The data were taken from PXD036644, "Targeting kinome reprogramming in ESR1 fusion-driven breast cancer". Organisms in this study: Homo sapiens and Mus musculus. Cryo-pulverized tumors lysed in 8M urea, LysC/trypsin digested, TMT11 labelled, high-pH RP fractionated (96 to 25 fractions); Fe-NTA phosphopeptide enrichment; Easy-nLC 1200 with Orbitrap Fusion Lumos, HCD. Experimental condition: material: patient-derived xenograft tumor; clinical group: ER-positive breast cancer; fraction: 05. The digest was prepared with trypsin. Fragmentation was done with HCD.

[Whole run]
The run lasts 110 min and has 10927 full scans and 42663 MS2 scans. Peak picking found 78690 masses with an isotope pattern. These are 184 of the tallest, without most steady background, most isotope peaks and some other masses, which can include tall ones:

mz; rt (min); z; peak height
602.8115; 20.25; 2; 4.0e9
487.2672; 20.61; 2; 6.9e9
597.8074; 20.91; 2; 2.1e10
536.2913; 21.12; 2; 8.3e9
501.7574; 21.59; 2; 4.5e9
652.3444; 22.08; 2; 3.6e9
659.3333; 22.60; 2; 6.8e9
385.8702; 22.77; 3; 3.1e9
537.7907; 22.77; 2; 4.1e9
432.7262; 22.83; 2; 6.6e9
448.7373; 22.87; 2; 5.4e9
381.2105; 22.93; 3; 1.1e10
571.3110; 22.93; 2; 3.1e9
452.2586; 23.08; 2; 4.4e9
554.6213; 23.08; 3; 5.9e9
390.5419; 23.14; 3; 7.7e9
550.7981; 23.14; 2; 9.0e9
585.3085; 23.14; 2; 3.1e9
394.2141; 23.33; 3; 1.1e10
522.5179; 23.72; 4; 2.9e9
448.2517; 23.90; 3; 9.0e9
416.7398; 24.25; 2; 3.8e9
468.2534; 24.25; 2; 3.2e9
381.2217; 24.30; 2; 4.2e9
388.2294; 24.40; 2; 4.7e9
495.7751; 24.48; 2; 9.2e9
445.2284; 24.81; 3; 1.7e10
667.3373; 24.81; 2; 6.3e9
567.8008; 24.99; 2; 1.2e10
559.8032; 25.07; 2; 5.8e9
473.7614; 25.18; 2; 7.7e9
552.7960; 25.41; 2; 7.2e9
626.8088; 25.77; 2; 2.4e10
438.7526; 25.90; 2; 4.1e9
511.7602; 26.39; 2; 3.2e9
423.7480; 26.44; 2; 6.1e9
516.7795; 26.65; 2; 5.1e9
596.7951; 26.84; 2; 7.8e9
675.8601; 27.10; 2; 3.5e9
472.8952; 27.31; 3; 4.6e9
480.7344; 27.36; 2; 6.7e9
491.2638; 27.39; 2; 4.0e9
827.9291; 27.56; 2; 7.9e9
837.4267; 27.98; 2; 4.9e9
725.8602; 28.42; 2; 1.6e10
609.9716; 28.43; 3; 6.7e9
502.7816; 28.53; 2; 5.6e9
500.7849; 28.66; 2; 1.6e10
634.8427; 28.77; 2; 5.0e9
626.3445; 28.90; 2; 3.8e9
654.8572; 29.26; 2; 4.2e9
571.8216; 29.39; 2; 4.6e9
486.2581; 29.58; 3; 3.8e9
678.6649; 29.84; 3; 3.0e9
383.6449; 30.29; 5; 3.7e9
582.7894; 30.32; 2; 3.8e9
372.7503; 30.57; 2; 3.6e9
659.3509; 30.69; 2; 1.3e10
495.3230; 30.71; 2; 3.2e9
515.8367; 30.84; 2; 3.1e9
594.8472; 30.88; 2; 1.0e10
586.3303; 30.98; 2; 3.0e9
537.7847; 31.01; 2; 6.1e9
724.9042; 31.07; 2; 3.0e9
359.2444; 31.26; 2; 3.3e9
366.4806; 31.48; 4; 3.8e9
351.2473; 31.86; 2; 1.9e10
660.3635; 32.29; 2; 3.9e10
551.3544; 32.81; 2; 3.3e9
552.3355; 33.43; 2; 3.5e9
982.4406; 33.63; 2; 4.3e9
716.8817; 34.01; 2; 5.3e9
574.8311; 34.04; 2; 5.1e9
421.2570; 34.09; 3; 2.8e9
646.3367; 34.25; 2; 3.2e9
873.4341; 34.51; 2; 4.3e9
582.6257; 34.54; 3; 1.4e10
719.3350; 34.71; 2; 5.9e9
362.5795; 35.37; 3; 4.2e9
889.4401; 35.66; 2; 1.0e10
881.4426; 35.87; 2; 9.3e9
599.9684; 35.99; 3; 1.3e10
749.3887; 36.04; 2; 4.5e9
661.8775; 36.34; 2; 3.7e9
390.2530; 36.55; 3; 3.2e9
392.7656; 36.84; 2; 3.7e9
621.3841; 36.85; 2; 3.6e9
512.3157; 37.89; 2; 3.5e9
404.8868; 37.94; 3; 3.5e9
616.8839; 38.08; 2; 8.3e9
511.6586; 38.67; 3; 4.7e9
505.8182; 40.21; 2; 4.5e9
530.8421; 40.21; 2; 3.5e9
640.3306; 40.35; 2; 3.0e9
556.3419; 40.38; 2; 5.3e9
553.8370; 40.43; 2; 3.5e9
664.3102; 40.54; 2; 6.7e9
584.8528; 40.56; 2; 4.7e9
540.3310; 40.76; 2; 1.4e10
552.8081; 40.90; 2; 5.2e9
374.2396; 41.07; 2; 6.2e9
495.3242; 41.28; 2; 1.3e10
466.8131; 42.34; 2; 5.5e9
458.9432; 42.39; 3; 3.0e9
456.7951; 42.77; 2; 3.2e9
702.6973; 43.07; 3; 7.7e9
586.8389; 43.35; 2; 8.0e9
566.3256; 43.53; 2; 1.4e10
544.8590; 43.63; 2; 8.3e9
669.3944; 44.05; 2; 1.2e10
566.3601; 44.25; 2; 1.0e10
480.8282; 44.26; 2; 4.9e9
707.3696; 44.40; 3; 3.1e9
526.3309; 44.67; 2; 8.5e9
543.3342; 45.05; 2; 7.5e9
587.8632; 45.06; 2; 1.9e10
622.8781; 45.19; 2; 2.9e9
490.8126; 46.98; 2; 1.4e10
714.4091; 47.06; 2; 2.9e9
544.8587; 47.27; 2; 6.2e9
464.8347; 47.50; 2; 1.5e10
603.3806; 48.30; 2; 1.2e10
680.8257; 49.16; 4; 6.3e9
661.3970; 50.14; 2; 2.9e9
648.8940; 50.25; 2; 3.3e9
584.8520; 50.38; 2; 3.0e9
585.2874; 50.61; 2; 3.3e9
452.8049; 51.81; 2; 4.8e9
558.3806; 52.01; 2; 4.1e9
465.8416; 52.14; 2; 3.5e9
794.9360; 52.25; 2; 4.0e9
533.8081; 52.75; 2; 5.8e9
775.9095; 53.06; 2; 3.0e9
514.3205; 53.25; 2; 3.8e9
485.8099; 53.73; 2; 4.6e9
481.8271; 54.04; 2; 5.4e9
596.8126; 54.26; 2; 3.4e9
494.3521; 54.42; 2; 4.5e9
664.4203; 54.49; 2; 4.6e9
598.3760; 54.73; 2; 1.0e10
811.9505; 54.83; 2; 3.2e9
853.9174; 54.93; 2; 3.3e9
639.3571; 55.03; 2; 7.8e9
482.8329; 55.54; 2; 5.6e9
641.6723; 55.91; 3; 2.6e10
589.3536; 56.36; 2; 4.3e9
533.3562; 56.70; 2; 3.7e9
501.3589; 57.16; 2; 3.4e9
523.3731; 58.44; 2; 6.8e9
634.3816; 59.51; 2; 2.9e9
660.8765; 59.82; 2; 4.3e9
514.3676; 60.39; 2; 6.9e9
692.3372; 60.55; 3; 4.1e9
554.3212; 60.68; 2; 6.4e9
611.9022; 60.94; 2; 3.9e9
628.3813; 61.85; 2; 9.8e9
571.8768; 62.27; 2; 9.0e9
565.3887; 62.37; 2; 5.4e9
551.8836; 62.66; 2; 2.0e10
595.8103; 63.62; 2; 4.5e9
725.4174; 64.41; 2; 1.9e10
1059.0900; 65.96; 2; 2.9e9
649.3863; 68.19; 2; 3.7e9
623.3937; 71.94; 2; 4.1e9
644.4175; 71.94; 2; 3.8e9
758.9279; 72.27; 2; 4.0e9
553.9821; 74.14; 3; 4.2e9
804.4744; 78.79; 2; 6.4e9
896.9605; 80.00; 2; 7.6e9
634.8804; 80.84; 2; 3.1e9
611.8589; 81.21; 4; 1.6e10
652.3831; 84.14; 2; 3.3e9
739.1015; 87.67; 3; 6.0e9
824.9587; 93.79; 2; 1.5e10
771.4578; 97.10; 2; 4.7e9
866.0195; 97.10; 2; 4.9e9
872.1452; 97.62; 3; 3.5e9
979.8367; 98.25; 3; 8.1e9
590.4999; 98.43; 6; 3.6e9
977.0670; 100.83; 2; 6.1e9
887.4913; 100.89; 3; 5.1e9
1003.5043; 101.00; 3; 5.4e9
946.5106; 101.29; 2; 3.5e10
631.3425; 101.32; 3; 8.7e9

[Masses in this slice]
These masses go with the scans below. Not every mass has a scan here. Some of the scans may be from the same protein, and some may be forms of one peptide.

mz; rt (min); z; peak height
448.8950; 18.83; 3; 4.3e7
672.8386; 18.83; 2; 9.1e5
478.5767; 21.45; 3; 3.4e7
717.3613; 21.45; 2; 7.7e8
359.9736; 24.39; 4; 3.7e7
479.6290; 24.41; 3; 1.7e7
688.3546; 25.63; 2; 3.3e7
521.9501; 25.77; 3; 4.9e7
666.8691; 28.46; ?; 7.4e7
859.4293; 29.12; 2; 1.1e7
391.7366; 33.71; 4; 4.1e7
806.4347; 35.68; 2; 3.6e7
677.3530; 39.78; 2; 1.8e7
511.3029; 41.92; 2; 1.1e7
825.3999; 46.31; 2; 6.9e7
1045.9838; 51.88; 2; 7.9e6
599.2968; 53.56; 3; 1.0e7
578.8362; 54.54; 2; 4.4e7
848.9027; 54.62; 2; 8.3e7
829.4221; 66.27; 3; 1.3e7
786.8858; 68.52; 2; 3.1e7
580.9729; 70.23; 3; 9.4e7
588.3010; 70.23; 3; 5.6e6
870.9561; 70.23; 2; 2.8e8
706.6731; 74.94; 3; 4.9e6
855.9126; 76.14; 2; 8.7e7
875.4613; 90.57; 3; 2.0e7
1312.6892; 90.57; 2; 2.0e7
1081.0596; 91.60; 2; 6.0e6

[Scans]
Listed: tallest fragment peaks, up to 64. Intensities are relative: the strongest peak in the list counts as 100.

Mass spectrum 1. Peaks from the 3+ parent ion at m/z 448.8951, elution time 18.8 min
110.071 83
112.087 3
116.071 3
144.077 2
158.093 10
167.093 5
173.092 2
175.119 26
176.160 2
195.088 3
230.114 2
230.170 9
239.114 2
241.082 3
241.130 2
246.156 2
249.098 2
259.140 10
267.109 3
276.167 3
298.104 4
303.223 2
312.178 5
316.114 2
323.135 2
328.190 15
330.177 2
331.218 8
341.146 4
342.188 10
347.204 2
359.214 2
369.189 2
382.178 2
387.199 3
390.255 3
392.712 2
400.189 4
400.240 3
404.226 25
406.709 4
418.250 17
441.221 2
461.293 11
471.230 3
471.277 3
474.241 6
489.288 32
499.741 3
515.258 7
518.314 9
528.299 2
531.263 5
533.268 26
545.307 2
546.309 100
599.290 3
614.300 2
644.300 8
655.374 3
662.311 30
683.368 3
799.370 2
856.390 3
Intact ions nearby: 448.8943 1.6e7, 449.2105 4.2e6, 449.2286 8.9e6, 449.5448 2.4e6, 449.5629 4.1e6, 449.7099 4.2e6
Match: [TMT6plex]-TSAGHEEGATR 0.99
Source protein: Maestro heat-like repeat-containing protein family member 1 (MROH1, Q8NDA8)
Peak assignments: 175.12 y1 | 276.17 y2 | 347.20 y3 | 404.23 y4 | 533.27 y5 | 662.31 y6 | 799.37 y7 | 400.19 y7++ | 856.39 y8 | 331.22 b1 | 418.25 b2 | 489.29 b3 | 546.31 b4 | 683.37 b5 | 342.19 b5++ | 406.71 b6++ | 471.23 b7++ | 499.74 b8++ | 158.09 y1-NH3 | 259.14 y2-NH3 | 330.18 y3-NH3 | 387.20 y4-NH3 | 515.26 y5-H2O | 644.30 y6-H2O | 400.24 b2-H2O | 471.28 b3-H2O | 528.30 b4-H2O | 303.22 a1 | 390.26 a2 | 461.29 a3 | 518.31 a4 | 655.37 a5 | 167.09 int GH-CO | 173.09 int AT | 195.09 int GH | 230.11 int GAT | 239.11 int HE-CO | 249.10 int HE-H2O | 267.11 int HE | 298.10 int EEG-H2O | 316.11 int EEG | 110.07 imm. H | 112.09 imm. R-NH3 | 230.17 tag ion

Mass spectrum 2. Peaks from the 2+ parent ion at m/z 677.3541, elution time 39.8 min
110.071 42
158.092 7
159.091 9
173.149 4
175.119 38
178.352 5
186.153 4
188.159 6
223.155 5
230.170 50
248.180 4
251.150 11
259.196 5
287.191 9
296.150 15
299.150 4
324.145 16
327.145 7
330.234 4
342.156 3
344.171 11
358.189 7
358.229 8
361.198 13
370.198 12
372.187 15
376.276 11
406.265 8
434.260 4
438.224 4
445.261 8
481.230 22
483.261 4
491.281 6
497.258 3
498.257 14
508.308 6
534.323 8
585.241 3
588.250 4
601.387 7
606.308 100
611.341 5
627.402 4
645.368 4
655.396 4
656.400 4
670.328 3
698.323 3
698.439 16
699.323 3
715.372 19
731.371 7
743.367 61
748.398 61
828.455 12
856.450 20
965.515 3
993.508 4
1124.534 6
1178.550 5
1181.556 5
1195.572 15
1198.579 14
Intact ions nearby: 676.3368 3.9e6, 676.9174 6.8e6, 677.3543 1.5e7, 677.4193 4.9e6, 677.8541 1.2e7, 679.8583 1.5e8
Match: [TMT6plex]-GFGDHIHWR 0.99
Source protein: Thioredoxin domain-containing protein 12 (TXNDC12, O95881)
Peak assignments: 175.12 y1 | 361.20 y2 | 498.26 y3 | 611.34 y4 | 748.40 y5 | 287.19 b1 | 434.26 b2 | 491.28 b3 | 606.31 b4 | 743.37 b5 | 372.19 b5++ | 856.45 b6 | 993.51 b7 | 497.26 b7++ | 158.09 y1-NH3 | 344.17 y2-NH3 | 481.23 y3-NH3 | 731.37 y5-NH3 | 259.20 a1 | 406.27 a2 | 715.37 a5 | 828.46 a6 | 965.52 a7 | 223.16 int HI-CO | 251.15 int HI | 296.15 int HW-CO | 324.15 int HW | 110.07 imm. H | 159.09 imm. W | 230.17 tag ion

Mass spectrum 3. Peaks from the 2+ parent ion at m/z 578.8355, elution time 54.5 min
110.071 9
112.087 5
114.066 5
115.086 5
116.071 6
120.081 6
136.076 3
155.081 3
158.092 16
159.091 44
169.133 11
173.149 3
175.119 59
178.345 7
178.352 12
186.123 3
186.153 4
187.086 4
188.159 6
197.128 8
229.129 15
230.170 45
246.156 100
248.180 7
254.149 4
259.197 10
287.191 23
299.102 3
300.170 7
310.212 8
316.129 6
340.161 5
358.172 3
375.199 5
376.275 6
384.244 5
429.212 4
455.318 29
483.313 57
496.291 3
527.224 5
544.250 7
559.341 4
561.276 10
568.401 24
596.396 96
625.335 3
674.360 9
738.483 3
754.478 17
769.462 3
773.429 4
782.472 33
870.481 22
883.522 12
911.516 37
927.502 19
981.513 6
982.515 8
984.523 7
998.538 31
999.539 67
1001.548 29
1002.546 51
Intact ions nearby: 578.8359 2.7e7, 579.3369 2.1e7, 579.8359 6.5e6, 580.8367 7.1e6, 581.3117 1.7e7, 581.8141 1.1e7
Match: [TMT6plex]-GPVLWEAR 0.99
Source protein: Nurim (NRM, Q8IXM6)
Peak assignments: 175.12 y1 | 246.16 y2 | 375.20 y3 | 561.28 y4 | 674.36 y5 | 773.43 y6 | 870.48 y7 | 287.19 b1 | 384.24 b2 | 483.31 b3 | 596.40 b4 | 782.47 b5 | 911.52 b6 | 158.09 y1-NH3 | 229.13 y2-NH3 | 358.17 y3-NH3 | 544.25 y4-NH3 | 259.20 a1 | 455.32 a3 | 568.40 a4 | 754.48 a5 | 883.52 a6 | 169.13 int PV-CO | 197.13 int PV | 300.17 int LW | 310.21 int PVL | 316.13 int WE | 429.21 int LWE | 496.29 int PVLW | 625.34 int PVLWE | 112.09 imm. R-NH3 | 159.09 imm. W | 230.17 tag ion

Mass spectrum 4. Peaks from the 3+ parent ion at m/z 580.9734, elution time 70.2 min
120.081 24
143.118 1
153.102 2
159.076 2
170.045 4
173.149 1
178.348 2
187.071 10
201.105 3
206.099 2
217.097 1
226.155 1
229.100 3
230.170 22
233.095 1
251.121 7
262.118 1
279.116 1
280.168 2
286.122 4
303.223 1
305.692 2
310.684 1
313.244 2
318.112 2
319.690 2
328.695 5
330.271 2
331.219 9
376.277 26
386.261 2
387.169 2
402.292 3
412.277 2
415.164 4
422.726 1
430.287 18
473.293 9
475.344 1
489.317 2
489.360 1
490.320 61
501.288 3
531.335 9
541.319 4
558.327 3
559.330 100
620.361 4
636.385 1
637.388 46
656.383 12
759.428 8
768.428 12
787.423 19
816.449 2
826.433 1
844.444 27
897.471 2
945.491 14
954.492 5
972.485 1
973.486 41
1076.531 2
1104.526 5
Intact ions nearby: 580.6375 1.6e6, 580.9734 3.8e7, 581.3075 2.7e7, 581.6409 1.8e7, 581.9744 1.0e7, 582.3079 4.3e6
Match: [TMT6plex]-TVEPMGEMFNK[TMT6plex] 0.99
Source protein: Apolipoprotein A-IV (Apoa4, P06728, Mus musculus)
Peak assignments: 376.28 y1 | 490.32 y2 | 637.39 y3 | 768.43 y4 | 897.47 y5 | 954.49 y6 | 331.22 b1 | 430.29 b2 | 559.33 b3 | 656.38 b4 | 787.42 b5 | 844.44 b6 | 973.49 b7 | 1104.53 b8 | 473.29 y2-NH3 | 620.36 y3-NH3 | 310.68 y3-NH3++ | 412.28 b2-H2O | 541.32 b3-H2O | 826.43 b6-H2O | 303.22 a1 | 402.29 a2 | 531.34 a3 | 759.43 a5 | 816.45 a6 | 945.49 a7 | 1076.53 a8 | 159.08 int GE-CO | 187.07 int GE | 201.11 int PM-CO | 229.10 int PM | 251.12 int MF-CO | 262.12 int FN | 279.12 int MF | 286.12 int PMG | 318.11 int MGE | 415.16 int EPMG | 120.08 imm. F | 230.17 tag ion

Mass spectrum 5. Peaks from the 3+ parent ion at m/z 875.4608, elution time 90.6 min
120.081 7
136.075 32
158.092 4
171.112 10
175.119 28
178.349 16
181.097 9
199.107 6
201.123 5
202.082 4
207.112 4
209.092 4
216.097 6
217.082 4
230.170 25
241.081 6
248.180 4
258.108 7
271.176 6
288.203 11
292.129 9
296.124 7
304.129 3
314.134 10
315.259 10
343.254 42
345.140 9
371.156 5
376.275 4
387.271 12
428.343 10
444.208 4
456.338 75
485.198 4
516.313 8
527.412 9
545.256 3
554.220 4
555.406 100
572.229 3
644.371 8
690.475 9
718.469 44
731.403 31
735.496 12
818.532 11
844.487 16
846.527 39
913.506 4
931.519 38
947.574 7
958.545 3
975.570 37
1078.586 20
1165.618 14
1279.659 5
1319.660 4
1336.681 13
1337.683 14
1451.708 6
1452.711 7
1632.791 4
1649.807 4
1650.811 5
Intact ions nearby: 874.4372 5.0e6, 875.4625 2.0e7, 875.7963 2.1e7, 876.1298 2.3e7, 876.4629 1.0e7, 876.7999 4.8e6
Match: [TMT6plex]-LIVYQEPTDGNSFSLSQEVLR 0.99
Source protein: Stimulator of interferon genes protein (Sting1, Q3TBT3, Mus musculus)
Peak assignments: 175.12 y1 | 288.20 y2 | 387.27 y3 | 516.31 y4 | 644.37 y5 | 731.40 y6 | 844.49 y7 | 931.52 y8 | 1078.59 y9 | 1165.62 y10 | 1279.66 y11 | 1336.68 y12 | 1451.71 y13 | 1649.81 y15 | 343.25 b1 | 456.34 b2 | 555.41 b3 | 718.47 b4 | 846.53 b5 | 975.57 b6 | 158.09 y1-NH3 | 271.18 y2-NH3 | 913.51 y8-H2O | 1319.66 y12-NH3 | 1632.79 y15-NH3 | 958.55 b6-NH3 | 315.26 a1 | 428.34 a2 | 527.41 a3 | 690.48 a4 | 818.53 a5 | 947.57 a6 | 171.11 int PT-CO | 181.10 int PT-H2O | 199.11 int PT | 201.12 int SL | 202.08 int NS | 216.10 int SQ | 217.08 int TD | 258.11 int QE | 292.13 int YQ | 296.12 int PTD-H2O | 314.13 int PTD | 345.14 int SQE | 371.16 int PTDG | 444.21 int SQEV | 485.20 int PTDGN | 572.23 int PTDGNS | 120.08 imm. F | 136.08 imm. Y | 230.17 tag ion | 1337.68 y12 isotope | 1452.71 y13 isotope | 1650.81 y15 isotope

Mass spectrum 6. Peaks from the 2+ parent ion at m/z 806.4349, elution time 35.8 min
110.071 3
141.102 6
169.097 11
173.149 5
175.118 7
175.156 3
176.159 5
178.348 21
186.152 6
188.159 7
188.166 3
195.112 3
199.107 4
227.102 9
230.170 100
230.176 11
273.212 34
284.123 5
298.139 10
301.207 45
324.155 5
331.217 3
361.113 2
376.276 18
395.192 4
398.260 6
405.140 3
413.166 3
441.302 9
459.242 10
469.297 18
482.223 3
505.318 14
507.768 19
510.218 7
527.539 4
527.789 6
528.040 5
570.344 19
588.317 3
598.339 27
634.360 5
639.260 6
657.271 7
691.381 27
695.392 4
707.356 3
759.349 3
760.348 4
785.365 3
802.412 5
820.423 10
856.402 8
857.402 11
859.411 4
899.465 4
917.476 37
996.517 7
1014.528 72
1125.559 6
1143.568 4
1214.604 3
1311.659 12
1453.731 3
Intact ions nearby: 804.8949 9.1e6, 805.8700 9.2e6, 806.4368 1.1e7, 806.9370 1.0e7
Match: [TMT6plex]-APAEPPEGEEK[TMT6plex] 0.99
Source protein: Chromodomain-helicase-DNA-binding protein 4 (Chd4, Q6PDQ2, Mus musculus)
Peak assignments: 376.28 y1 | 505.32 y2 | 634.36 y3 | 691.38 y4 | 820.42 y5 | 917.48 y6 | 459.24 y6++ | 1014.53 y7 | 507.77 y7++ | 1143.57 y8 | 1214.60 y9 | 1311.66 y10 | 301.21 b1 | 398.26 b2 | 469.30 b3 | 598.34 b4 | 695.39 b5 | 802.41 y5-H2O | 899.47 y6-H2O | 996.52 y7-H2O | 1125.56 y8-H2O | 273.21 a1 | 441.30 a3 | 570.34 a4 | 141.10 int PA-CO | 169.10 int PA | 195.11 int PP | 199.11 int EP-CO | 227.10 int EP | 284.12 int PEG | 298.14 int PAE | 324.16 int EPP | 395.19 int PAEP | 413.17 int PEGE | 510.22 int PPEGE | 639.26 int PPEGEE | 230.17 tag ion

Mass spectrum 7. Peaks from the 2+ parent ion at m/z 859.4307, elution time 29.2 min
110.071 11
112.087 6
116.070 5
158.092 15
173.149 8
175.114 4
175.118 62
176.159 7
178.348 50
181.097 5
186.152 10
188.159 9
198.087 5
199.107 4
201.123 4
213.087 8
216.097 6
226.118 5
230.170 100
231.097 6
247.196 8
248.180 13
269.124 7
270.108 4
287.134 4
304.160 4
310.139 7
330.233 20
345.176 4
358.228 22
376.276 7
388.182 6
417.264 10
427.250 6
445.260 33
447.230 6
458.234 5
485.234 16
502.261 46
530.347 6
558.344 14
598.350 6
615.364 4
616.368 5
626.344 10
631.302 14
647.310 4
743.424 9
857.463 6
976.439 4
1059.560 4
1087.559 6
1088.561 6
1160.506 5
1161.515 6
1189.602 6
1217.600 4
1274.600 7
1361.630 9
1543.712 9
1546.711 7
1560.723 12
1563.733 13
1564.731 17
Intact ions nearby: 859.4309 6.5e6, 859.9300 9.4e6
Match: [TMT6plex]-QSIGQNTEEPTER 0.99
Source protein: Rho guanine nucleotide exchange factor 1 (ARHGEF1, Q92888)
Peak assignments: 175.12 y1 | 304.16 y2 | 502.26 y4 | 631.30 y5 | 1160.51 y10 | 358.23 b1 | 445.26 b2 | 558.34 b3 | 615.36 b4 | 743.42 b5 | 857.46 b6 | 1087.56 b8 | 158.09 y1-NH3 | 287.13 y2-NH3 | 388.18 y3-NH3 | 485.23 y4-NH3 | 427.25 b2-H2O | 330.23 a1 | 417.26 a2 | 530.35 a3 | 1059.56 a8 | 181.10 int PT-H2O | 198.09 int NT-H2O | 199.11 int PT | 201.12 int SI | 213.09 int TE-H2O | 216.10 int NT | 231.10 int TE | 112.09 imm. R-NH3 | 230.17 tag ion | 1088.56 b8 isotope | 1161.52 y10 isotope

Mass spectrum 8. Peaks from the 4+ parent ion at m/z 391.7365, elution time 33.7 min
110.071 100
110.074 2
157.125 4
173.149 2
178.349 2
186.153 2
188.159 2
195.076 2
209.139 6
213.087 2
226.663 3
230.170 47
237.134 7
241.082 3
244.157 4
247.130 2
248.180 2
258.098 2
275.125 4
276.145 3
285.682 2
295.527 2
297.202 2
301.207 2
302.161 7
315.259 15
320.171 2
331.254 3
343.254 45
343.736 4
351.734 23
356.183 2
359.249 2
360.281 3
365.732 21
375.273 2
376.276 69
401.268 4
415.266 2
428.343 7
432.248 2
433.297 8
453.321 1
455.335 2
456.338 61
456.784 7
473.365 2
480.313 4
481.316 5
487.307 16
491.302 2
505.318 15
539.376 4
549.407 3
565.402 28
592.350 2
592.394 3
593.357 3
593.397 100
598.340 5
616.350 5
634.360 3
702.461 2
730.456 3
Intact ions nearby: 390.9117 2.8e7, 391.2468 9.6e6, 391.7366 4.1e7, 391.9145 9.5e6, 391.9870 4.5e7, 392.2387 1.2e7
Match: [TMT6plex]-LLHHVTEEK[TMT6plex] 0.99
Source protein: Ribonuclease H2 subunit B (RNASEH2B, Q5TBB1)
Peak assignments: 376.28 y1 | 505.32 y2 | 634.36 y3 | 343.25 b1 | 456.34 b2 | 593.40 b3 | 297.20 b3++ | 730.46 b4 | 365.73 b4++ | 244.16 b4+++ | 415.27 b5++ | 359.25 y1-NH3 | 487.31 y2-H2O | 616.35 y3-H2O | 456.78 b6-H2O++ | 315.26 a1 | 428.34 a2 | 565.40 a3 | 702.46 a4 | 209.14 int HV-CO | 237.13 int HV | 247.13 int HH-CO | 275.13 int HH | 110.07 imm. H | 230.17 tag ion

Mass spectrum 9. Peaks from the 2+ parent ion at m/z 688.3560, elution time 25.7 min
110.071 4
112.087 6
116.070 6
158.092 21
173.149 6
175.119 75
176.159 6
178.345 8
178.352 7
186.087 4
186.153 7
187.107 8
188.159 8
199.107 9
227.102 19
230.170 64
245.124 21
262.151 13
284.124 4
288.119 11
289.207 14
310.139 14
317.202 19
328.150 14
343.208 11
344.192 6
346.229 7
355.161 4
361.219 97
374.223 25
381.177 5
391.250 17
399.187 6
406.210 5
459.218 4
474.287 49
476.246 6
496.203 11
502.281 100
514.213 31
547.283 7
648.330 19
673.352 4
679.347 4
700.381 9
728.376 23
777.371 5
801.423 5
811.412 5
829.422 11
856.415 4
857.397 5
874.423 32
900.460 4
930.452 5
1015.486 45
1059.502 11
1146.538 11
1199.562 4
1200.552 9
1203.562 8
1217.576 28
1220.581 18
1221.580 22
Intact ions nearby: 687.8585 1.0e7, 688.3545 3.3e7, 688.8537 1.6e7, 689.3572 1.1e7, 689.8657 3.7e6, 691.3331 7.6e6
Match: [TMT6plex]-SGQPETADVSR 0.99
Source protein: Exopolyphosphatase PRUNE1 (PRUNE1, Q86TP1)
Peak assignments: 175.12 y1 | 262.15 y2 | 361.22 y3 | 476.25 y4 | 547.28 y5 | 648.33 y6 | 777.37 y7 | 874.42 y8 | 1059.50 y10 | 317.20 b1 | 374.22 b2 | 502.28 b3 | 728.38 b5 | 829.42 b6 | 900.46 b7 | 1015.49 b8 | 158.09 y1-NH3 | 245.12 y2-NH3 | 343.21 y3-H2O | 344.19 y3-NH3 | 459.22 y4-NH3 | 856.42 y8-H2O | 857.40 y8-NH3 | 811.41 b6-H2O | 289.21 a1 | 346.23 a2 | 474.29 a3 | 700.38 a5 | 679.35 prec-H2O++ | 186.09 int GQ | 187.11 int VS | 199.11 int PE-CO | 227.10 int PE | 288.12 int TAD | 310.14 int PET-H2O | 328.15 int PET | 355.16 int QPE | 399.19 int PETA | 514.21 int PETAD | 112.09 imm. R-NH3 | 230.17 tag ion

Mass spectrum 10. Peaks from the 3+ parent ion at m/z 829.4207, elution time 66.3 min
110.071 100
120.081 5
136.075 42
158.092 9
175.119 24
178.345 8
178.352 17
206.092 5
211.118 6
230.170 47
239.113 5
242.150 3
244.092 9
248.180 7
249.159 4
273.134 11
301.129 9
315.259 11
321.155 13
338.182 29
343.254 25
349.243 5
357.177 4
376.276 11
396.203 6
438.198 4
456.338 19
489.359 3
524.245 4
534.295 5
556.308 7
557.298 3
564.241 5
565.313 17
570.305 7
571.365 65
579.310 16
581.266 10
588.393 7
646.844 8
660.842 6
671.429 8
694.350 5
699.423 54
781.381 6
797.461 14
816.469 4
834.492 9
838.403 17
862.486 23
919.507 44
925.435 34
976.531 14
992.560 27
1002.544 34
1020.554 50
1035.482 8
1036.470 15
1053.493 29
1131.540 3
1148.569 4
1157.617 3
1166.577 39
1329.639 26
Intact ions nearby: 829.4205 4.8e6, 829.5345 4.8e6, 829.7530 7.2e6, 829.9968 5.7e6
Match: [TMT6plex]-LIDQYGTHYLQSGSLGGEYR 0.99
Source protein: Complement component C7 (C7, D3YXF5, Mus musculus)
Peak assignments: 175.12 y1 | 338.18 y2 | 524.25 y4 | 581.27 y5 | 694.35 y6 | 781.38 y7 | 838.40 y8 | 925.44 y9 | 1053.49 y10 | 1166.58 y11 | 1329.64 y12 | 343.25 b1 | 456.34 b2 | 571.37 b3 | 699.42 b4 | 862.49 b5 | 919.51 b6 | 1020.55 b7 | 1157.62 b8 | 579.31 b8++ | 660.84 b9++ | 158.09 y1-NH3 | 321.16 y2-NH3 | 564.24 y5-NH3 | 1035.48 y10-H2O | 1036.47 y10-NH3 | 1148.57 y11-H2O | 1002.54 b7-H2O | 570.31 b8-H2O++ | 315.26 a1 | 671.43 a4 | 834.49 a5 | 992.56 a7 | 211.12 int TH-CO | 239.11 int TH | 242.15 int LQ | 244.09 int DQ | 273.13 int HY-CO | 301.13 int HY | 357.18 int IDQ | 110.07 imm. H | 136.08 imm. Y | 230.17 tag ion

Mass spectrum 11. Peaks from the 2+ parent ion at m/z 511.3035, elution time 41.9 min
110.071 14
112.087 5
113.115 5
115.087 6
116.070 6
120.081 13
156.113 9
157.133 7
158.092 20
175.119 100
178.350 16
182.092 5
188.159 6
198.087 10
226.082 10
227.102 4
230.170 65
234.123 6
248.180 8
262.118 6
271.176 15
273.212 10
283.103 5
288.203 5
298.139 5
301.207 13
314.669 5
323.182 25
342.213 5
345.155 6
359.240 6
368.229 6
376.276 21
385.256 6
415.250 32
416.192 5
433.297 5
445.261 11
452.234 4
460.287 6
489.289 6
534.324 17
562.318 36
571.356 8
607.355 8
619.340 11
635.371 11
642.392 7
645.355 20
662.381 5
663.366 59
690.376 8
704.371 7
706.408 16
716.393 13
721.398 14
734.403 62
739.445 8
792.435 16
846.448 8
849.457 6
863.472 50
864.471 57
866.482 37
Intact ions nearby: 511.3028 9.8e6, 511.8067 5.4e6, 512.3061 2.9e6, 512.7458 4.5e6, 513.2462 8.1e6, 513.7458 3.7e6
Match: [TMT6plex]-ANFTAIR 0.99
Source protein: Golgi SNAP receptor complex member 1 (Gosr1, O88630, Mus musculus)
Peak assignments: 175.12 y1 | 288.20 y2 | 359.24 y3 | 460.29 y4 | 607.36 y5 | 721.40 y6 | 301.21 b1 | 415.25 b2 | 562.32 b3 | 663.37 b4 | 734.40 b5 | 158.09 y1-NH3 | 271.18 y2-NH3 | 342.21 y3-NH3 | 704.37 y6-NH3 | 645.36 b4-H2O | 716.39 b5-H2O | 273.21 a1 | 534.32 a3 | 635.37 a4 | 706.41 a5 | 234.12 int NF-CO | 262.12 int NF | 112.09 imm. R-NH3 | 120.08 imm. F | 230.17 tag ion

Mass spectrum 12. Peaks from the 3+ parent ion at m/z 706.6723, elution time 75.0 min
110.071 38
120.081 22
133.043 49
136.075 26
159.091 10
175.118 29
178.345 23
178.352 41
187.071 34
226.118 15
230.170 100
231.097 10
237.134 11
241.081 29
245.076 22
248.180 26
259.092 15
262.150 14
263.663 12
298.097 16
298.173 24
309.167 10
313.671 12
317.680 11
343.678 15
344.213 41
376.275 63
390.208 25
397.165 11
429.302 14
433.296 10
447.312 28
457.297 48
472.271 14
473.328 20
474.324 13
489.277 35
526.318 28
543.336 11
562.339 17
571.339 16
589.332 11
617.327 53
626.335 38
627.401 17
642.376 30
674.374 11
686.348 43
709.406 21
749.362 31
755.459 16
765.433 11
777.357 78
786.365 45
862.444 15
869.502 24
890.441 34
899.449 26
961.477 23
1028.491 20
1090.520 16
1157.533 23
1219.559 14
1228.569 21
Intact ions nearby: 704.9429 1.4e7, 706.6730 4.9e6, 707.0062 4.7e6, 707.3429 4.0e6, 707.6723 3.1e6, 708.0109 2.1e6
Match: [TMT6plex]-NLC[Carbamidomethyl]C[Carbamidomethyl]LAEELC[Carbamidomethyl]HVQSR 0.99
Source protein: Stimulator of interferon genes protein (Sting1, Q3TBT3, Mus musculus)
Peak assignments: 175.12 y1 | 262.15 y2 | 390.21 y3 | 489.28 y4 | 626.34 y5 | 313.67 y5++ | 786.37 y6 | 899.45 y7 | 1028.49 y8 | 1157.53 y9 | 1228.57 y10 | 344.21 b1 | 457.30 b2 | 617.33 b3 | 777.36 b4 | 890.44 b5 | 961.48 b6 | 1090.52 b7 | 1219.56 b8 | 429.30 a2 | 589.33 a3 | 749.36 a4 | 862.44 a5 | 231.10 int EE-CO | 237.13 int HV | 241.08 int EE-H2O | 259.09 int EE | 298.10 int C[Carbamidomethyl]H | 397.17 int C[Carbamidomethyl]HV | 110.07 imm. H | 133.04 imm. C(cam) | 230.17 tag ion

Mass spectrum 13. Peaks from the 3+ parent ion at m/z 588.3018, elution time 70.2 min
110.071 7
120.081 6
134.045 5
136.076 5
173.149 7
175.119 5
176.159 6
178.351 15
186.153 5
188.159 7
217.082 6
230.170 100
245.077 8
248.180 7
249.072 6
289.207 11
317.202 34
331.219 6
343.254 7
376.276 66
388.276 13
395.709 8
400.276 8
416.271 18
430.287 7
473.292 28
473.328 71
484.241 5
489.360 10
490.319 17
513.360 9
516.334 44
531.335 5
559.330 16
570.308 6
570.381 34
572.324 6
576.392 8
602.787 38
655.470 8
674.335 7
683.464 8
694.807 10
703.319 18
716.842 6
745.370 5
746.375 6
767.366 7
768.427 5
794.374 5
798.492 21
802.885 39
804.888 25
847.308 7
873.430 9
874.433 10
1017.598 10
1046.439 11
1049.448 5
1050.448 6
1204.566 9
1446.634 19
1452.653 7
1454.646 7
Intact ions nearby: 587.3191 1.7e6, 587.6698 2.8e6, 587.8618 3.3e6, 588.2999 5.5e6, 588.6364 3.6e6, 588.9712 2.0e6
Relative to scan 4, this peptide measures about 21.99 Da heavier. The peaks in common include scan 4's b1, b2, b3, y1, y2 and y4.
Match: [TMT6plex]-TVEPMGEMFNK[TMT6plex], carrying a sodium ion in place of a proton (+21.982 Da) at an undetermined site 0.90
Source protein: Apolipoprotein A-IV (Apoa4, P06728, Mus musculus)
Peak assignments: 376.28 y1 | 490.32 y2 | 768.43 y4 | 1204.57 y8 | 602.79 y8++ | 716.84 y10++ | 331.22 b1 | 430.29 b2 | 559.33 b3 | 473.29 y2-NH3 | 531.34 a3 | 120.08 imm. F | 230.17 tag ion

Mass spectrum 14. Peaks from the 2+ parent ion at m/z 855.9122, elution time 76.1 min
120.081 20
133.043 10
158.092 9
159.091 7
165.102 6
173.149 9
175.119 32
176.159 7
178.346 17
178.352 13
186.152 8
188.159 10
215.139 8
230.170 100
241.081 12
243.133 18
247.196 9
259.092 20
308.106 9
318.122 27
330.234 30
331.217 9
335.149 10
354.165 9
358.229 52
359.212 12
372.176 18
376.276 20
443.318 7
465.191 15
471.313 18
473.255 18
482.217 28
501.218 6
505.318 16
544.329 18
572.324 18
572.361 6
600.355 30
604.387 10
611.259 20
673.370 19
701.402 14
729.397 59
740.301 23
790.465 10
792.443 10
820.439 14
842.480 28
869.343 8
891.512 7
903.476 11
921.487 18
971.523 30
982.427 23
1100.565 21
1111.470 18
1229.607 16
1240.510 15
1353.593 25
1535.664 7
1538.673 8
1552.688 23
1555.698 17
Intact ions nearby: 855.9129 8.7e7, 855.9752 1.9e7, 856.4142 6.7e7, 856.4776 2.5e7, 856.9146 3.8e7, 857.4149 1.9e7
Match: [TMT6plex]-QLEELEEEFC[Carbamidomethyl]R 0.99
Source protein: Rho guanine nucleotide exchange factor 1 (ARHGEF1, Q92888)
Peak assignments: 175.12 y1 | 335.15 y2 | 482.22 y3 | 611.26 y4 | 740.30 y5 | 869.34 y6 | 982.43 y7 | 1111.47 y8 | 1240.51 y9 | 1353.59 y10 | 358.23 b1 | 471.31 b2 | 600.36 b3 | 729.40 b4 | 842.48 b5 | 971.52 b6 | 1100.57 b7 | 1229.61 b8 | 158.09 y1-NH3 | 318.12 y2-NH3 | 465.19 y3-NH3 | 330.23 a1 | 443.32 a2 | 572.36 a3 | 701.40 a4 | 215.14 int LE-CO | 241.08 int EE-H2O | 243.13 int LE | 259.09 int EE | 308.11 int FC[Carbamidomethyl] | 354.17 int LEE-H2O | 372.18 int LEE | 501.22 int EELE | 120.08 imm. F | 133.04 imm. C(cam) | 230.17 tag ion
Likely co-fragmented peptide: [TMT6plex]-EGGVTFTWVEK[TMT6plex] (2+, m/z 855.97): 376.28 y1 | 473.26 b3 | 505.32 y2 | 572.32 b4 | 604.39 y3 | 673.37 b5 | 790.47 y4 | 820.44 b6 | 891.51 y5 | 921.49 b7

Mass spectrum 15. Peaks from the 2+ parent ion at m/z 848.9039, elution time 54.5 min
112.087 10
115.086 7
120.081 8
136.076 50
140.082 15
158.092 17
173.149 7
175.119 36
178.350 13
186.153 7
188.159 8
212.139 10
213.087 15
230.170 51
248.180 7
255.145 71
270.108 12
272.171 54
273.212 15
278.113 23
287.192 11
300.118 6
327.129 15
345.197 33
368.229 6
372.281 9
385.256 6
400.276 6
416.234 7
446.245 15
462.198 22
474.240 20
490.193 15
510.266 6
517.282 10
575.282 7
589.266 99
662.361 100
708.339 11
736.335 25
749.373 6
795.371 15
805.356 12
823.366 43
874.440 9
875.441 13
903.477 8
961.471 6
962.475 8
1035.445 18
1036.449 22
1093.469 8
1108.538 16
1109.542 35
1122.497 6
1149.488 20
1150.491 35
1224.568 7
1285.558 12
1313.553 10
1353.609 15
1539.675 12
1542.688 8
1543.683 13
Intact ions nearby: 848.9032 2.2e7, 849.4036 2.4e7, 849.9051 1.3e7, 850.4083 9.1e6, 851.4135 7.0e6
Match: [TMT6plex]-DEDFSPDGGYIPR 0.99
Source protein: Thioredoxin domain-containing protein 12 (TXNDC12, O95881)
Peak assignments: 175.12 y1 | 272.17 y2 | 385.26 y3 | 662.36 y6 | 874.44 y8 | 961.47 y9 | 1108.54 y10 | 345.20 b1 | 474.24 b2 | 589.27 b3 | 736.34 b4 | 823.37 b5 | 1035.45 b7 | 1149.49 b9 | 158.09 y1-NH3 | 255.15 y2-NH3 | 368.23 y3-NH3 | 805.36 b5-H2O | 446.25 a2 | 708.34 a4 | 795.37 a5 | 213.09 int PD | 270.11 int PDG | 278.11 int GGY | 300.12 int SPD | 327.13 int PDGG | 490.19 int PDGGY | 112.09 imm. R-NH3 | 120.08 imm. F | 136.08 imm. Y | 230.17 tag ion | 1036.45 b7 isotope

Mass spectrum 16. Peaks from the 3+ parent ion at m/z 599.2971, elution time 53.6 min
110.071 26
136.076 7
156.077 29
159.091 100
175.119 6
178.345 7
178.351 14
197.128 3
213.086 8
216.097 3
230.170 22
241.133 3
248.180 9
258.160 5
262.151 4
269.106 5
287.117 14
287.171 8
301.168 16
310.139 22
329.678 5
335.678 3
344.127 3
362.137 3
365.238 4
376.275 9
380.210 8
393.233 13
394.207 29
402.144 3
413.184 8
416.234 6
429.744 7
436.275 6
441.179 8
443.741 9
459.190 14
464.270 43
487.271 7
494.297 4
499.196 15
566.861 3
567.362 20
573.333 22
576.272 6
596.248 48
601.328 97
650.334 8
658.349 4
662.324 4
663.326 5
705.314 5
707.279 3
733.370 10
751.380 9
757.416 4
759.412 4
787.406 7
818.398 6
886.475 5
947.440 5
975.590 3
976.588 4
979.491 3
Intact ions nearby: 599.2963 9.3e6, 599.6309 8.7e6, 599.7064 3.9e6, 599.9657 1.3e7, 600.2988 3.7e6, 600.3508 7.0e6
Match: [TMT6plex]-YAHWVVSQPPDMH 0.99
Source protein: Transportin-2 (TNPO2, O14787)
Peak assignments: 156.08 y1 | 287.12 y2 | 402.14 y3 | 499.20 y4 | 596.25 y5 | 393.23 b1 | 464.27 b2 | 601.33 b3 | 301.17 b3++ | 787.41 b4 | 394.21 b4++ | 886.48 b5 | 443.74 b5++ | 269.11 y2-H2O | 707.28 y6-NH3 | 365.24 a1 | 436.28 a2 | 573.33 a3 | 759.41 a4 | 213.09 int PD | 216.10 int SQ | 310.14 int PPD | 344.13 int PDM | 441.18 int PPDM | 110.07 imm. H | 136.08 imm. Y | 159.09 imm. W | 230.17 tag ion

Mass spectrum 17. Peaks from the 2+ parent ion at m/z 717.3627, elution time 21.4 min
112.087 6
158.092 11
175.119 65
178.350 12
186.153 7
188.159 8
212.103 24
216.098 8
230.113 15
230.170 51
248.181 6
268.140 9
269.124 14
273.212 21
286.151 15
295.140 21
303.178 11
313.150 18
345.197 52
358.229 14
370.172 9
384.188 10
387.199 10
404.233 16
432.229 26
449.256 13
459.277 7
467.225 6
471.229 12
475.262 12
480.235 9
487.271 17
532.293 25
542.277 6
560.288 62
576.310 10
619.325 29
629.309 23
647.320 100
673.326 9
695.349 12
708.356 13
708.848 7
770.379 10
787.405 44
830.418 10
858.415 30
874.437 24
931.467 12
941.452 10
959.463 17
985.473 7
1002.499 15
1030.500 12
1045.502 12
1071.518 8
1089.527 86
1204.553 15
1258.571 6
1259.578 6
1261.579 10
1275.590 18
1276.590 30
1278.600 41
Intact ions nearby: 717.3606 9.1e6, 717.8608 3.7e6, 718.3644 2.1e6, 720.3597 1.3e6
Match: [TMT6plex]-DSQSPNTATQR 0.99
Source protein: Transportin-2 (TNPO2, O14787)
Peak assignments: 175.12 y1 | 303.18 y2 | 475.26 y4 | 576.31 y5 | 787.41 y7 | 874.44 y8 | 1002.50 y9 | 1089.53 y10 | 345.20 b1 | 432.23 b2 | 560.29 b3 | 647.32 b4 | 858.42 b6 | 959.46 b7 | 1030.50 b8 | 158.09 y1-NH3 | 286.15 y2-NH3 | 387.20 y3-NH3 | 673.33 y6-NH3 | 770.38 y7-NH3 | 985.47 y9-NH3 | 1071.52 y10-H2O | 542.28 b3-H2O | 629.31 b4-H2O | 941.45 b7-H2O | 404.23 a2 | 532.29 a3 | 619.33 a4 | 830.42 a6 | 931.47 a7 | 708.36 prec-H2O++ | 708.85 prec-NH3++ | 212.10 int PN | 216.10 int SQ | 230.11 int TQ | 295.14 int QSP-H2O | 313.15 int QSP | 384.19 int PNTA | 112.09 imm. R-NH3 | 230.17 tag ion

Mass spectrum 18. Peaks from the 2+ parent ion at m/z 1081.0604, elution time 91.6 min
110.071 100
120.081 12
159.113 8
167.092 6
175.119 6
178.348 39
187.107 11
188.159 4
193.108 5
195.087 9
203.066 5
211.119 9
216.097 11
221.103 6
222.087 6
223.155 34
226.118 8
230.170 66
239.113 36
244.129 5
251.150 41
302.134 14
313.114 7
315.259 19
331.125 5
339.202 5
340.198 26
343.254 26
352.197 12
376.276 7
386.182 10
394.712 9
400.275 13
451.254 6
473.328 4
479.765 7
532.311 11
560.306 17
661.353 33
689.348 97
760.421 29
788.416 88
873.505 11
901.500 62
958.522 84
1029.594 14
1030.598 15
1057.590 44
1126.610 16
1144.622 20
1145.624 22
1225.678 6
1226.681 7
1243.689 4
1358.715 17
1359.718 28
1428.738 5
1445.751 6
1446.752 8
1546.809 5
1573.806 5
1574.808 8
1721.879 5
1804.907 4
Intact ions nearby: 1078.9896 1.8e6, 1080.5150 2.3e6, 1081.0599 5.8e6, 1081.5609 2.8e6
Match: [TMT6plex]-LGC[Carbamidomethyl]EVLGVSVDSQFTHLA 0.99
Source protein: Peroxiredoxin-2 (PRDX2, P32119)
Peak assignments: 340.20 y3 | 343.25 b1 | 400.28 b2 | 560.31 b3 | 689.35 b4 | 788.42 b5 | 901.50 b6 | 958.52 b7 | 1057.59 b8 | 1144.62 b9 | 1243.69 b10 | 1358.72 b11 | 1445.75 b12 | 1573.81 b13 | 1126.61 b9-H2O | 1225.68 b10-H2O | 1804.91 b15-NH3 | 315.26 a1 | 532.31 a3 | 661.35 a4 | 760.42 a5 | 873.51 a6 | 1029.59 a8 | 159.11 int VS-CO | 187.11 int VS | 203.07 int DS | 211.12 int TH-CO | 216.10 int SQ | 221.10 int TH-H2O | 223.16 int HL-CO | 226.12 int GVS-H2O | 239.11 int TH | 244.13 int GVS | 251.15 int HL | 302.13 int SVD | 313.11 int DSQ-H2O | 331.13 int DSQ | 352.20 int THL | 386.18 int FTH | 110.07 imm. H | 120.08 imm. F | 230.17 tag ion | 1030.60 a8 isotope | 1145.62 b9 isotope | 1226.68 b10-H2O isotope | 1446.75 b12 isotope | 1574.81 b13 isotope

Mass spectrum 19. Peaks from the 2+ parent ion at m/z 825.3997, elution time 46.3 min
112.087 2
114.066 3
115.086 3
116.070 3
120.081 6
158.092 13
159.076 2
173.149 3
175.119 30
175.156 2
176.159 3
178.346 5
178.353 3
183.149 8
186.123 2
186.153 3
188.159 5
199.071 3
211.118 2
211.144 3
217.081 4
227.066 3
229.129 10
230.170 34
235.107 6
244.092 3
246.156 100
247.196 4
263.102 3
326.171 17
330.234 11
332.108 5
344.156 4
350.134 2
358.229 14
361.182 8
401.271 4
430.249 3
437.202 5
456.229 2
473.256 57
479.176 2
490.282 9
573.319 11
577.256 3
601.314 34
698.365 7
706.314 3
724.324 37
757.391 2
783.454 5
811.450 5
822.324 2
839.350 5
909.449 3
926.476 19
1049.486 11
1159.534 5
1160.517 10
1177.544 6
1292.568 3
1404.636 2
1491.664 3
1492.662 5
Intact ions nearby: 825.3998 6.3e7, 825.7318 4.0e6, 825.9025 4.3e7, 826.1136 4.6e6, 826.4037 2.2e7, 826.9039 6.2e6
Match: [TMT6plex]-QDQPIDFSEDAR 0.99
Source protein: Large ribosomal subunit protein mL38 (MRPL38, Q96DV4)
Peak assignments: 175.12 y1 | 246.16 y2 | 361.18 y3 | 577.26 y5 | 724.32 y6 | 839.35 y7 | 1049.49 y9 | 1177.54 y10 | 1292.57 y11 | 358.23 b1 | 473.26 b2 | 601.31 b3 | 698.37 b4 | 811.45 b5 | 926.48 b6 | 1404.64 b10 | 158.09 y1-NH3 | 229.13 y2-NH3 | 344.16 y3-NH3 | 706.31 y6-H2O | 822.32 y7-NH3 | 1159.53 y10-H2O | 1160.52 y10-NH3 | 456.23 b2-NH3 | 909.45 b6-NH3 | 330.23 a1 | 573.32 a3 | 783.45 a5 | 183.15 int PI-CO | 199.07 int SE-H2O | 211.14 int PI | 217.08 int SE | 235.11 int FS | 244.09 int DQ | 263.10 int DF | 326.17 int PID | 332.11 int SED | 350.13 int DFS | 479.18 int DFSE | 112.09 imm. R-NH3 | 120.08 imm. F | 230.17 tag ion

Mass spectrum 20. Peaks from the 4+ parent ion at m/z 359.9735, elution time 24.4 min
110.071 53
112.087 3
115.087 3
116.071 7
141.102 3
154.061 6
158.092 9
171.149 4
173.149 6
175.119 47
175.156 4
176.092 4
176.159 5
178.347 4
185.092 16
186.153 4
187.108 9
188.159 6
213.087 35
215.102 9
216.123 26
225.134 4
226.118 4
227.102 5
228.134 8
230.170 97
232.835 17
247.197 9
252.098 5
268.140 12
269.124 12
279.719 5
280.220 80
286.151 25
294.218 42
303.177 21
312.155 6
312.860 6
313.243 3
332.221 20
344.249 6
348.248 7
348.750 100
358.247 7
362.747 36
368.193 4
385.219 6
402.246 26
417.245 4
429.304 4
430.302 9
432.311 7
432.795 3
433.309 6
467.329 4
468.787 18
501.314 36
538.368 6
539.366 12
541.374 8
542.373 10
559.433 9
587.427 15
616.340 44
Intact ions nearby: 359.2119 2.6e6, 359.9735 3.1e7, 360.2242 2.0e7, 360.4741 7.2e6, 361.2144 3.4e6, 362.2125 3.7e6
Match: [TMT6plex]-K[TMT6plex]HPDVVQR 0.99
Source protein: DNA-directed RNA polymerase III subunit RPC5 (POLR3E, Q9NVU0)
Peak assignments: 175.12 y1 | 303.18 y2 | 402.25 y3 | 501.31 y4 | 616.34 y5 | 587.43 b1 | 294.22 b1++ | 362.75 b2++ | 468.79 b4++ | 312.86 b4+++ | 158.09 y1-NH3 | 286.15 y2-NH3 | 385.22 y3-NH3 | 559.43 a1 | 312.16 int PDV | 110.07 imm. H | 112.09 imm. R-NH3 | 230.17 tag ion

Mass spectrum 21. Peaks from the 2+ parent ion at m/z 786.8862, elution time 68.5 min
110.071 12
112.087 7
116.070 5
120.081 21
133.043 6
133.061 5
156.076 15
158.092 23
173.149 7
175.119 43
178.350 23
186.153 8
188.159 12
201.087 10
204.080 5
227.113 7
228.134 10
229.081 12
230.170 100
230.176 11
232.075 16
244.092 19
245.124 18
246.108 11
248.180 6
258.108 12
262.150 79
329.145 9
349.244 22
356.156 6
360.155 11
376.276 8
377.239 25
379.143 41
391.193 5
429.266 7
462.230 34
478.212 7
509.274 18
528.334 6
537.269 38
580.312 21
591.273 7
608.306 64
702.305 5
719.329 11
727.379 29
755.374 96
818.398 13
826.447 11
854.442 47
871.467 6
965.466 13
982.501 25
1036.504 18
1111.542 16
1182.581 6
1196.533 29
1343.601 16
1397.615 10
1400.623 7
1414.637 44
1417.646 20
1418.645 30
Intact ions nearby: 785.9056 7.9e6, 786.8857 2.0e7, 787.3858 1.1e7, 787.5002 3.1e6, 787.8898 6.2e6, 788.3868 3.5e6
Match: [TMT6plex]-FC[Carbamidomethyl]AFVQEAESR 0.99
Source protein: Rho guanine nucleotide exchange factor 1 (ARHGEF1, Q92888)
Peak assignments: 175.12 y1 | 262.15 y2 | 391.19 y3 | 462.23 y4 | 591.27 y5 | 719.33 y6 | 818.40 y7 | 965.47 y8 | 1036.50 y9 | 1196.53 y10 | 377.24 b1 | 537.27 b2 | 608.31 b3 | 755.37 b4 | 854.44 b5 | 982.50 b6 | 1111.54 b7 | 1182.58 b8 | 158.09 y1-NH3 | 245.12 y2-NH3 | 702.31 y6-NH3 | 349.24 a1 | 509.27 a2 | 580.31 a3 | 727.38 a4 | 826.45 a5 | 201.09 int EA | 204.08 int C[Carbamidomethyl]A-CO | 228.13 int VQ | 232.08 int C[Carbamidomethyl]A | 258.11 int QE | 329.15 int QEA | 379.14 int C[Carbamidomethyl]AF | 478.21 int C[Carbamidomethyl]AFV | 112.09 imm. R-NH3 | 120.08 imm. F | 133.04 imm. C(cam) | 230.17 tag ion

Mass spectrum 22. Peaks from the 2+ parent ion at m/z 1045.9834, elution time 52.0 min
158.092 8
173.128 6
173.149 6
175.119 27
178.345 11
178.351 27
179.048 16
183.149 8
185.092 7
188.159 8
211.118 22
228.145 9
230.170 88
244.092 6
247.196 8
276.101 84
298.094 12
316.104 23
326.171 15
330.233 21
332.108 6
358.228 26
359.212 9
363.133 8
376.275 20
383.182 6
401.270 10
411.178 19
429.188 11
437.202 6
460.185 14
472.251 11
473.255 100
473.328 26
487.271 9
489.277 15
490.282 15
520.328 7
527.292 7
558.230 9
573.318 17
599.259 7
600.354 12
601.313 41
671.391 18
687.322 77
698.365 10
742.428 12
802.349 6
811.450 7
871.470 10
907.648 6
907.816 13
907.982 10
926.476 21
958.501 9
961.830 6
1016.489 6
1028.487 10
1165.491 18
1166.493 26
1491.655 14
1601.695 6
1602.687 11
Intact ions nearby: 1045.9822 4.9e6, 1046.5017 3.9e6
Compared with scan 19, the neutral mass is about 441.17 Da heavier. Shared peaks include that scan's b1, b2, b3, b4, b5 and b6. Moved by the same mass: scan 19's y2 to 687.32 (y6 here), y3 to 802.35 (y7 here), y6 to 1165.49 (y10 here).
Match: [TMT6plex]-QDQPIDFSEDARPSPC[Carbamidomethyl] 0.99
Source protein: Large ribosomal subunit protein mL38 (MRPL38, Q96DV4)
Peak assignments: 179.05 y1 | 276.10 y2 | 363.13 y3 | 460.19 y4 | 687.32 y6 | 802.35 y7 | 1165.49 y10 | 358.23 b1 | 473.26 b2 | 601.31 b3 | 698.37 b4 | 811.45 b5 | 926.48 b6 | 599.26 y5-NH3 | 1601.70 y14-NH3 | 330.23 a1 | 573.32 a3 | 185.09 int PS | 228.15 int AR | 244.09 int DQ | 326.17 int PID | 332.11 int SED | 230.17 tag ion | 1166.49 y10 isotope | 1602.69 y14-NH3 isotope

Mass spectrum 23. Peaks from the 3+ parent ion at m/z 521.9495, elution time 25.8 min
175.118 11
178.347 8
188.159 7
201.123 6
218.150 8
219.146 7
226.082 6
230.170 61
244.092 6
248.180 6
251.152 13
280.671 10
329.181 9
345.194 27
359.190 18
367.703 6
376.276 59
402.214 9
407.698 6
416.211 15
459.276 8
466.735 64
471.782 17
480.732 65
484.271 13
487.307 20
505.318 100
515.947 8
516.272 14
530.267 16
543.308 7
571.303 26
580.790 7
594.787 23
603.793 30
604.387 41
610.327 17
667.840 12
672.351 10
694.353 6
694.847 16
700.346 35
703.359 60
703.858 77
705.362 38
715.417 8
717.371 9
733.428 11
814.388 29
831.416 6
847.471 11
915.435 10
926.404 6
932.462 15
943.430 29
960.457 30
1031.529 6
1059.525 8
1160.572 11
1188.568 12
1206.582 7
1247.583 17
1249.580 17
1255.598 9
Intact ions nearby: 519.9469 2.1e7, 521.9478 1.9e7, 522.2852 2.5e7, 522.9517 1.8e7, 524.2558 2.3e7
Match: [TMT6plex]-DRSENEVEK[TMT6plex] 0.99
Source protein: Maestro heat-like repeat-containing protein family member 1 (MROH1, Q8NDA8)
Peak assignments: 376.28 y1 | 505.32 y2 | 604.39 y3 | 733.43 y4 | 847.47 y5 | 610.33 y8++ | 345.19 b1 | 251.15 b2++ | 717.37 b4 | 359.19 b4++ | 831.42 b5 | 416.21 b5++ | 960.46 b6 | 480.73 b6++ | 1059.53 b7 | 530.27 b7++ | 1188.57 b8 | 594.79 b8++ | 487.31 y2-H2O | 715.42 y4-H2O | 484.27 b2-NH3 | 571.30 b3-NH3 | 700.35 b4-NH3 | 814.39 b5-NH3 | 407.70 b5-NH3++ | 943.43 b6-NH3 | 932.46 a6 | 1031.53 a7 | 1160.57 a8 | 515.95 prec-H2O+++ | 516.27 prec-NH3+++ | 226.08 int EN-H2O | 244.09 int EN | 230.17 tag ion

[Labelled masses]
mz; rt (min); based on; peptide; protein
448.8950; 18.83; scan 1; [TMT6plex]-TSAGHEEGATR; MROH1
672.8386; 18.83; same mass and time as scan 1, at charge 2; [TMT6plex]-TSAGHEEGATR; MROH1
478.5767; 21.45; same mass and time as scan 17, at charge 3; [TMT6plex]-DSQSPNTATQR; TNPO2
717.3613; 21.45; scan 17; [TMT6plex]-DSQSPNTATQR; TNPO2
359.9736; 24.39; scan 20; [TMT6plex]-K[TMT6plex]HPDVVQR; POLR3E
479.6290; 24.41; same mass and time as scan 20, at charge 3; [TMT6plex]-K[TMT6plex]HPDVVQR; POLR3E
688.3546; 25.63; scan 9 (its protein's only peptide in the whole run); [TMT6plex]-SGQPETADVSR; PRUNE1 (rests on one peptide)
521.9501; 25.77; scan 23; [TMT6plex]-DRSENEVEK[TMT6plex]; MROH1
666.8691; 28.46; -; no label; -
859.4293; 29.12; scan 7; [TMT6plex]-QSIGQNTEEPTER; ARHGEF1
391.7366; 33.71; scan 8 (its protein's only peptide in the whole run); [TMT6plex]-LLHHVTEEK[TMT6plex]; RNASEH2B (rests on one peptide)
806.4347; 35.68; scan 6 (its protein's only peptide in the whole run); [TMT6plex]-APAEPPEGEEK[TMT6plex]; Chd4 (rests on one peptide)
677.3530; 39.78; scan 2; [TMT6plex]-GFGDHIHWR; TXNDC12
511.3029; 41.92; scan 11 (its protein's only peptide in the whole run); [TMT6plex]-ANFTAIR; Gosr1 (rests on one peptide)
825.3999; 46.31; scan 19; [TMT6plex]-QDQPIDFSEDAR; MRPL38
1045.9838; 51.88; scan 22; [TMT6plex]-QDQPIDFSEDARPSPC[Carbamidomethyl]; MRPL38
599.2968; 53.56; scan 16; [TMT6plex]-YAHWVVSQPPDMH; TNPO2
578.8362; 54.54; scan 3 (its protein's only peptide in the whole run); [TMT6plex]-GPVLWEAR; NRM (rests on one peptide)
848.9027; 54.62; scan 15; [TMT6plex]-DEDFSPDGGYIPR; TXNDC12
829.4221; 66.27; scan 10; [TMT6plex]-LIDQYGTHYLQSGSLGGEYR; C7
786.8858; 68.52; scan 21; [TMT6plex]-FC[Carbamidomethyl]AFVQEAESR; ARHGEF1
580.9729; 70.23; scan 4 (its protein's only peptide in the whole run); [TMT6plex]-TVEPMGEMFNK[TMT6plex]; Apoa4 (rests on one peptide)
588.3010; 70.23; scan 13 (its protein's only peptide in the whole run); [TMT6plex]-TVEPMGEMFNK[TMT6plex] with a sodium ion in place of a proton (+21.982 Da); the site is not settled; Apoa4 (rests on one peptide)
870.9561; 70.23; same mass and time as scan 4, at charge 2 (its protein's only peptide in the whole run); [TMT6plex]-TVEPMGEMFNK[TMT6plex]; Apoa4 (rests on one peptide)
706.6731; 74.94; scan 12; [TMT6plex]-NLC[Carbamidomethyl]C[Carbamidomethyl]LAEELC[Carbamidomethyl]HVQSR; Sting1
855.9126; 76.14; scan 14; [TMT6plex]-QLEELEEEFC[Carbamidomethyl]R; ARHGEF1
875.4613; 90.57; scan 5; [TMT6plex]-LIVYQEPTDGNSFSLSQEVLR; Sting1
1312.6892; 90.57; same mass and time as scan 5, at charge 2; [TMT6plex]-LIVYQEPTDGNSFSLSQEVLR; Sting1
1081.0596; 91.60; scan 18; [TMT6plex]-LGC[Carbamidomethyl]EVLGVSVDSQFTHLA; PRDX2

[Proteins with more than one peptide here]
- Scans 1 and 23: 2 peptides of Maestro heat-like repeat-containing protein family member 1 (MROH1, Q8NDA8). These scans cover residues 727-735 and 1297-1307 of its 1641 residues.
- Scans 2 and 15: 2 peptides of Thioredoxin domain-containing protein 12 (TXNDC12, O95881). These scans cover residues 33-41 and 102-114 of its 172 residues.
- Scans 5 and 12: 2 peptides of Stimulator of interferon genes protein (Sting1, Q3TBT3, Mus musculus). These scans cover residues 62-76 and 310-330 of its 378 residues.
- Scans 7, 14 and 21: 3 peptides of Rho guanine nucleotide exchange factor 1 (ARHGEF1, Q92888). These scans cover residues 536-546, 573-585 and 883-893 of its 912 residues.
- Scans 16 and 17: 2 peptides of Transportin-2 (TNPO2, O14787). These scans cover residues 19-29 and 462-474 of its 897 residues.
- Scans 19 and 22: 2 peptides of Large ribosomal subunit protein mL38 (MRPL38, Q96DV4). These scans cover residues 275-290 of its 380 residues.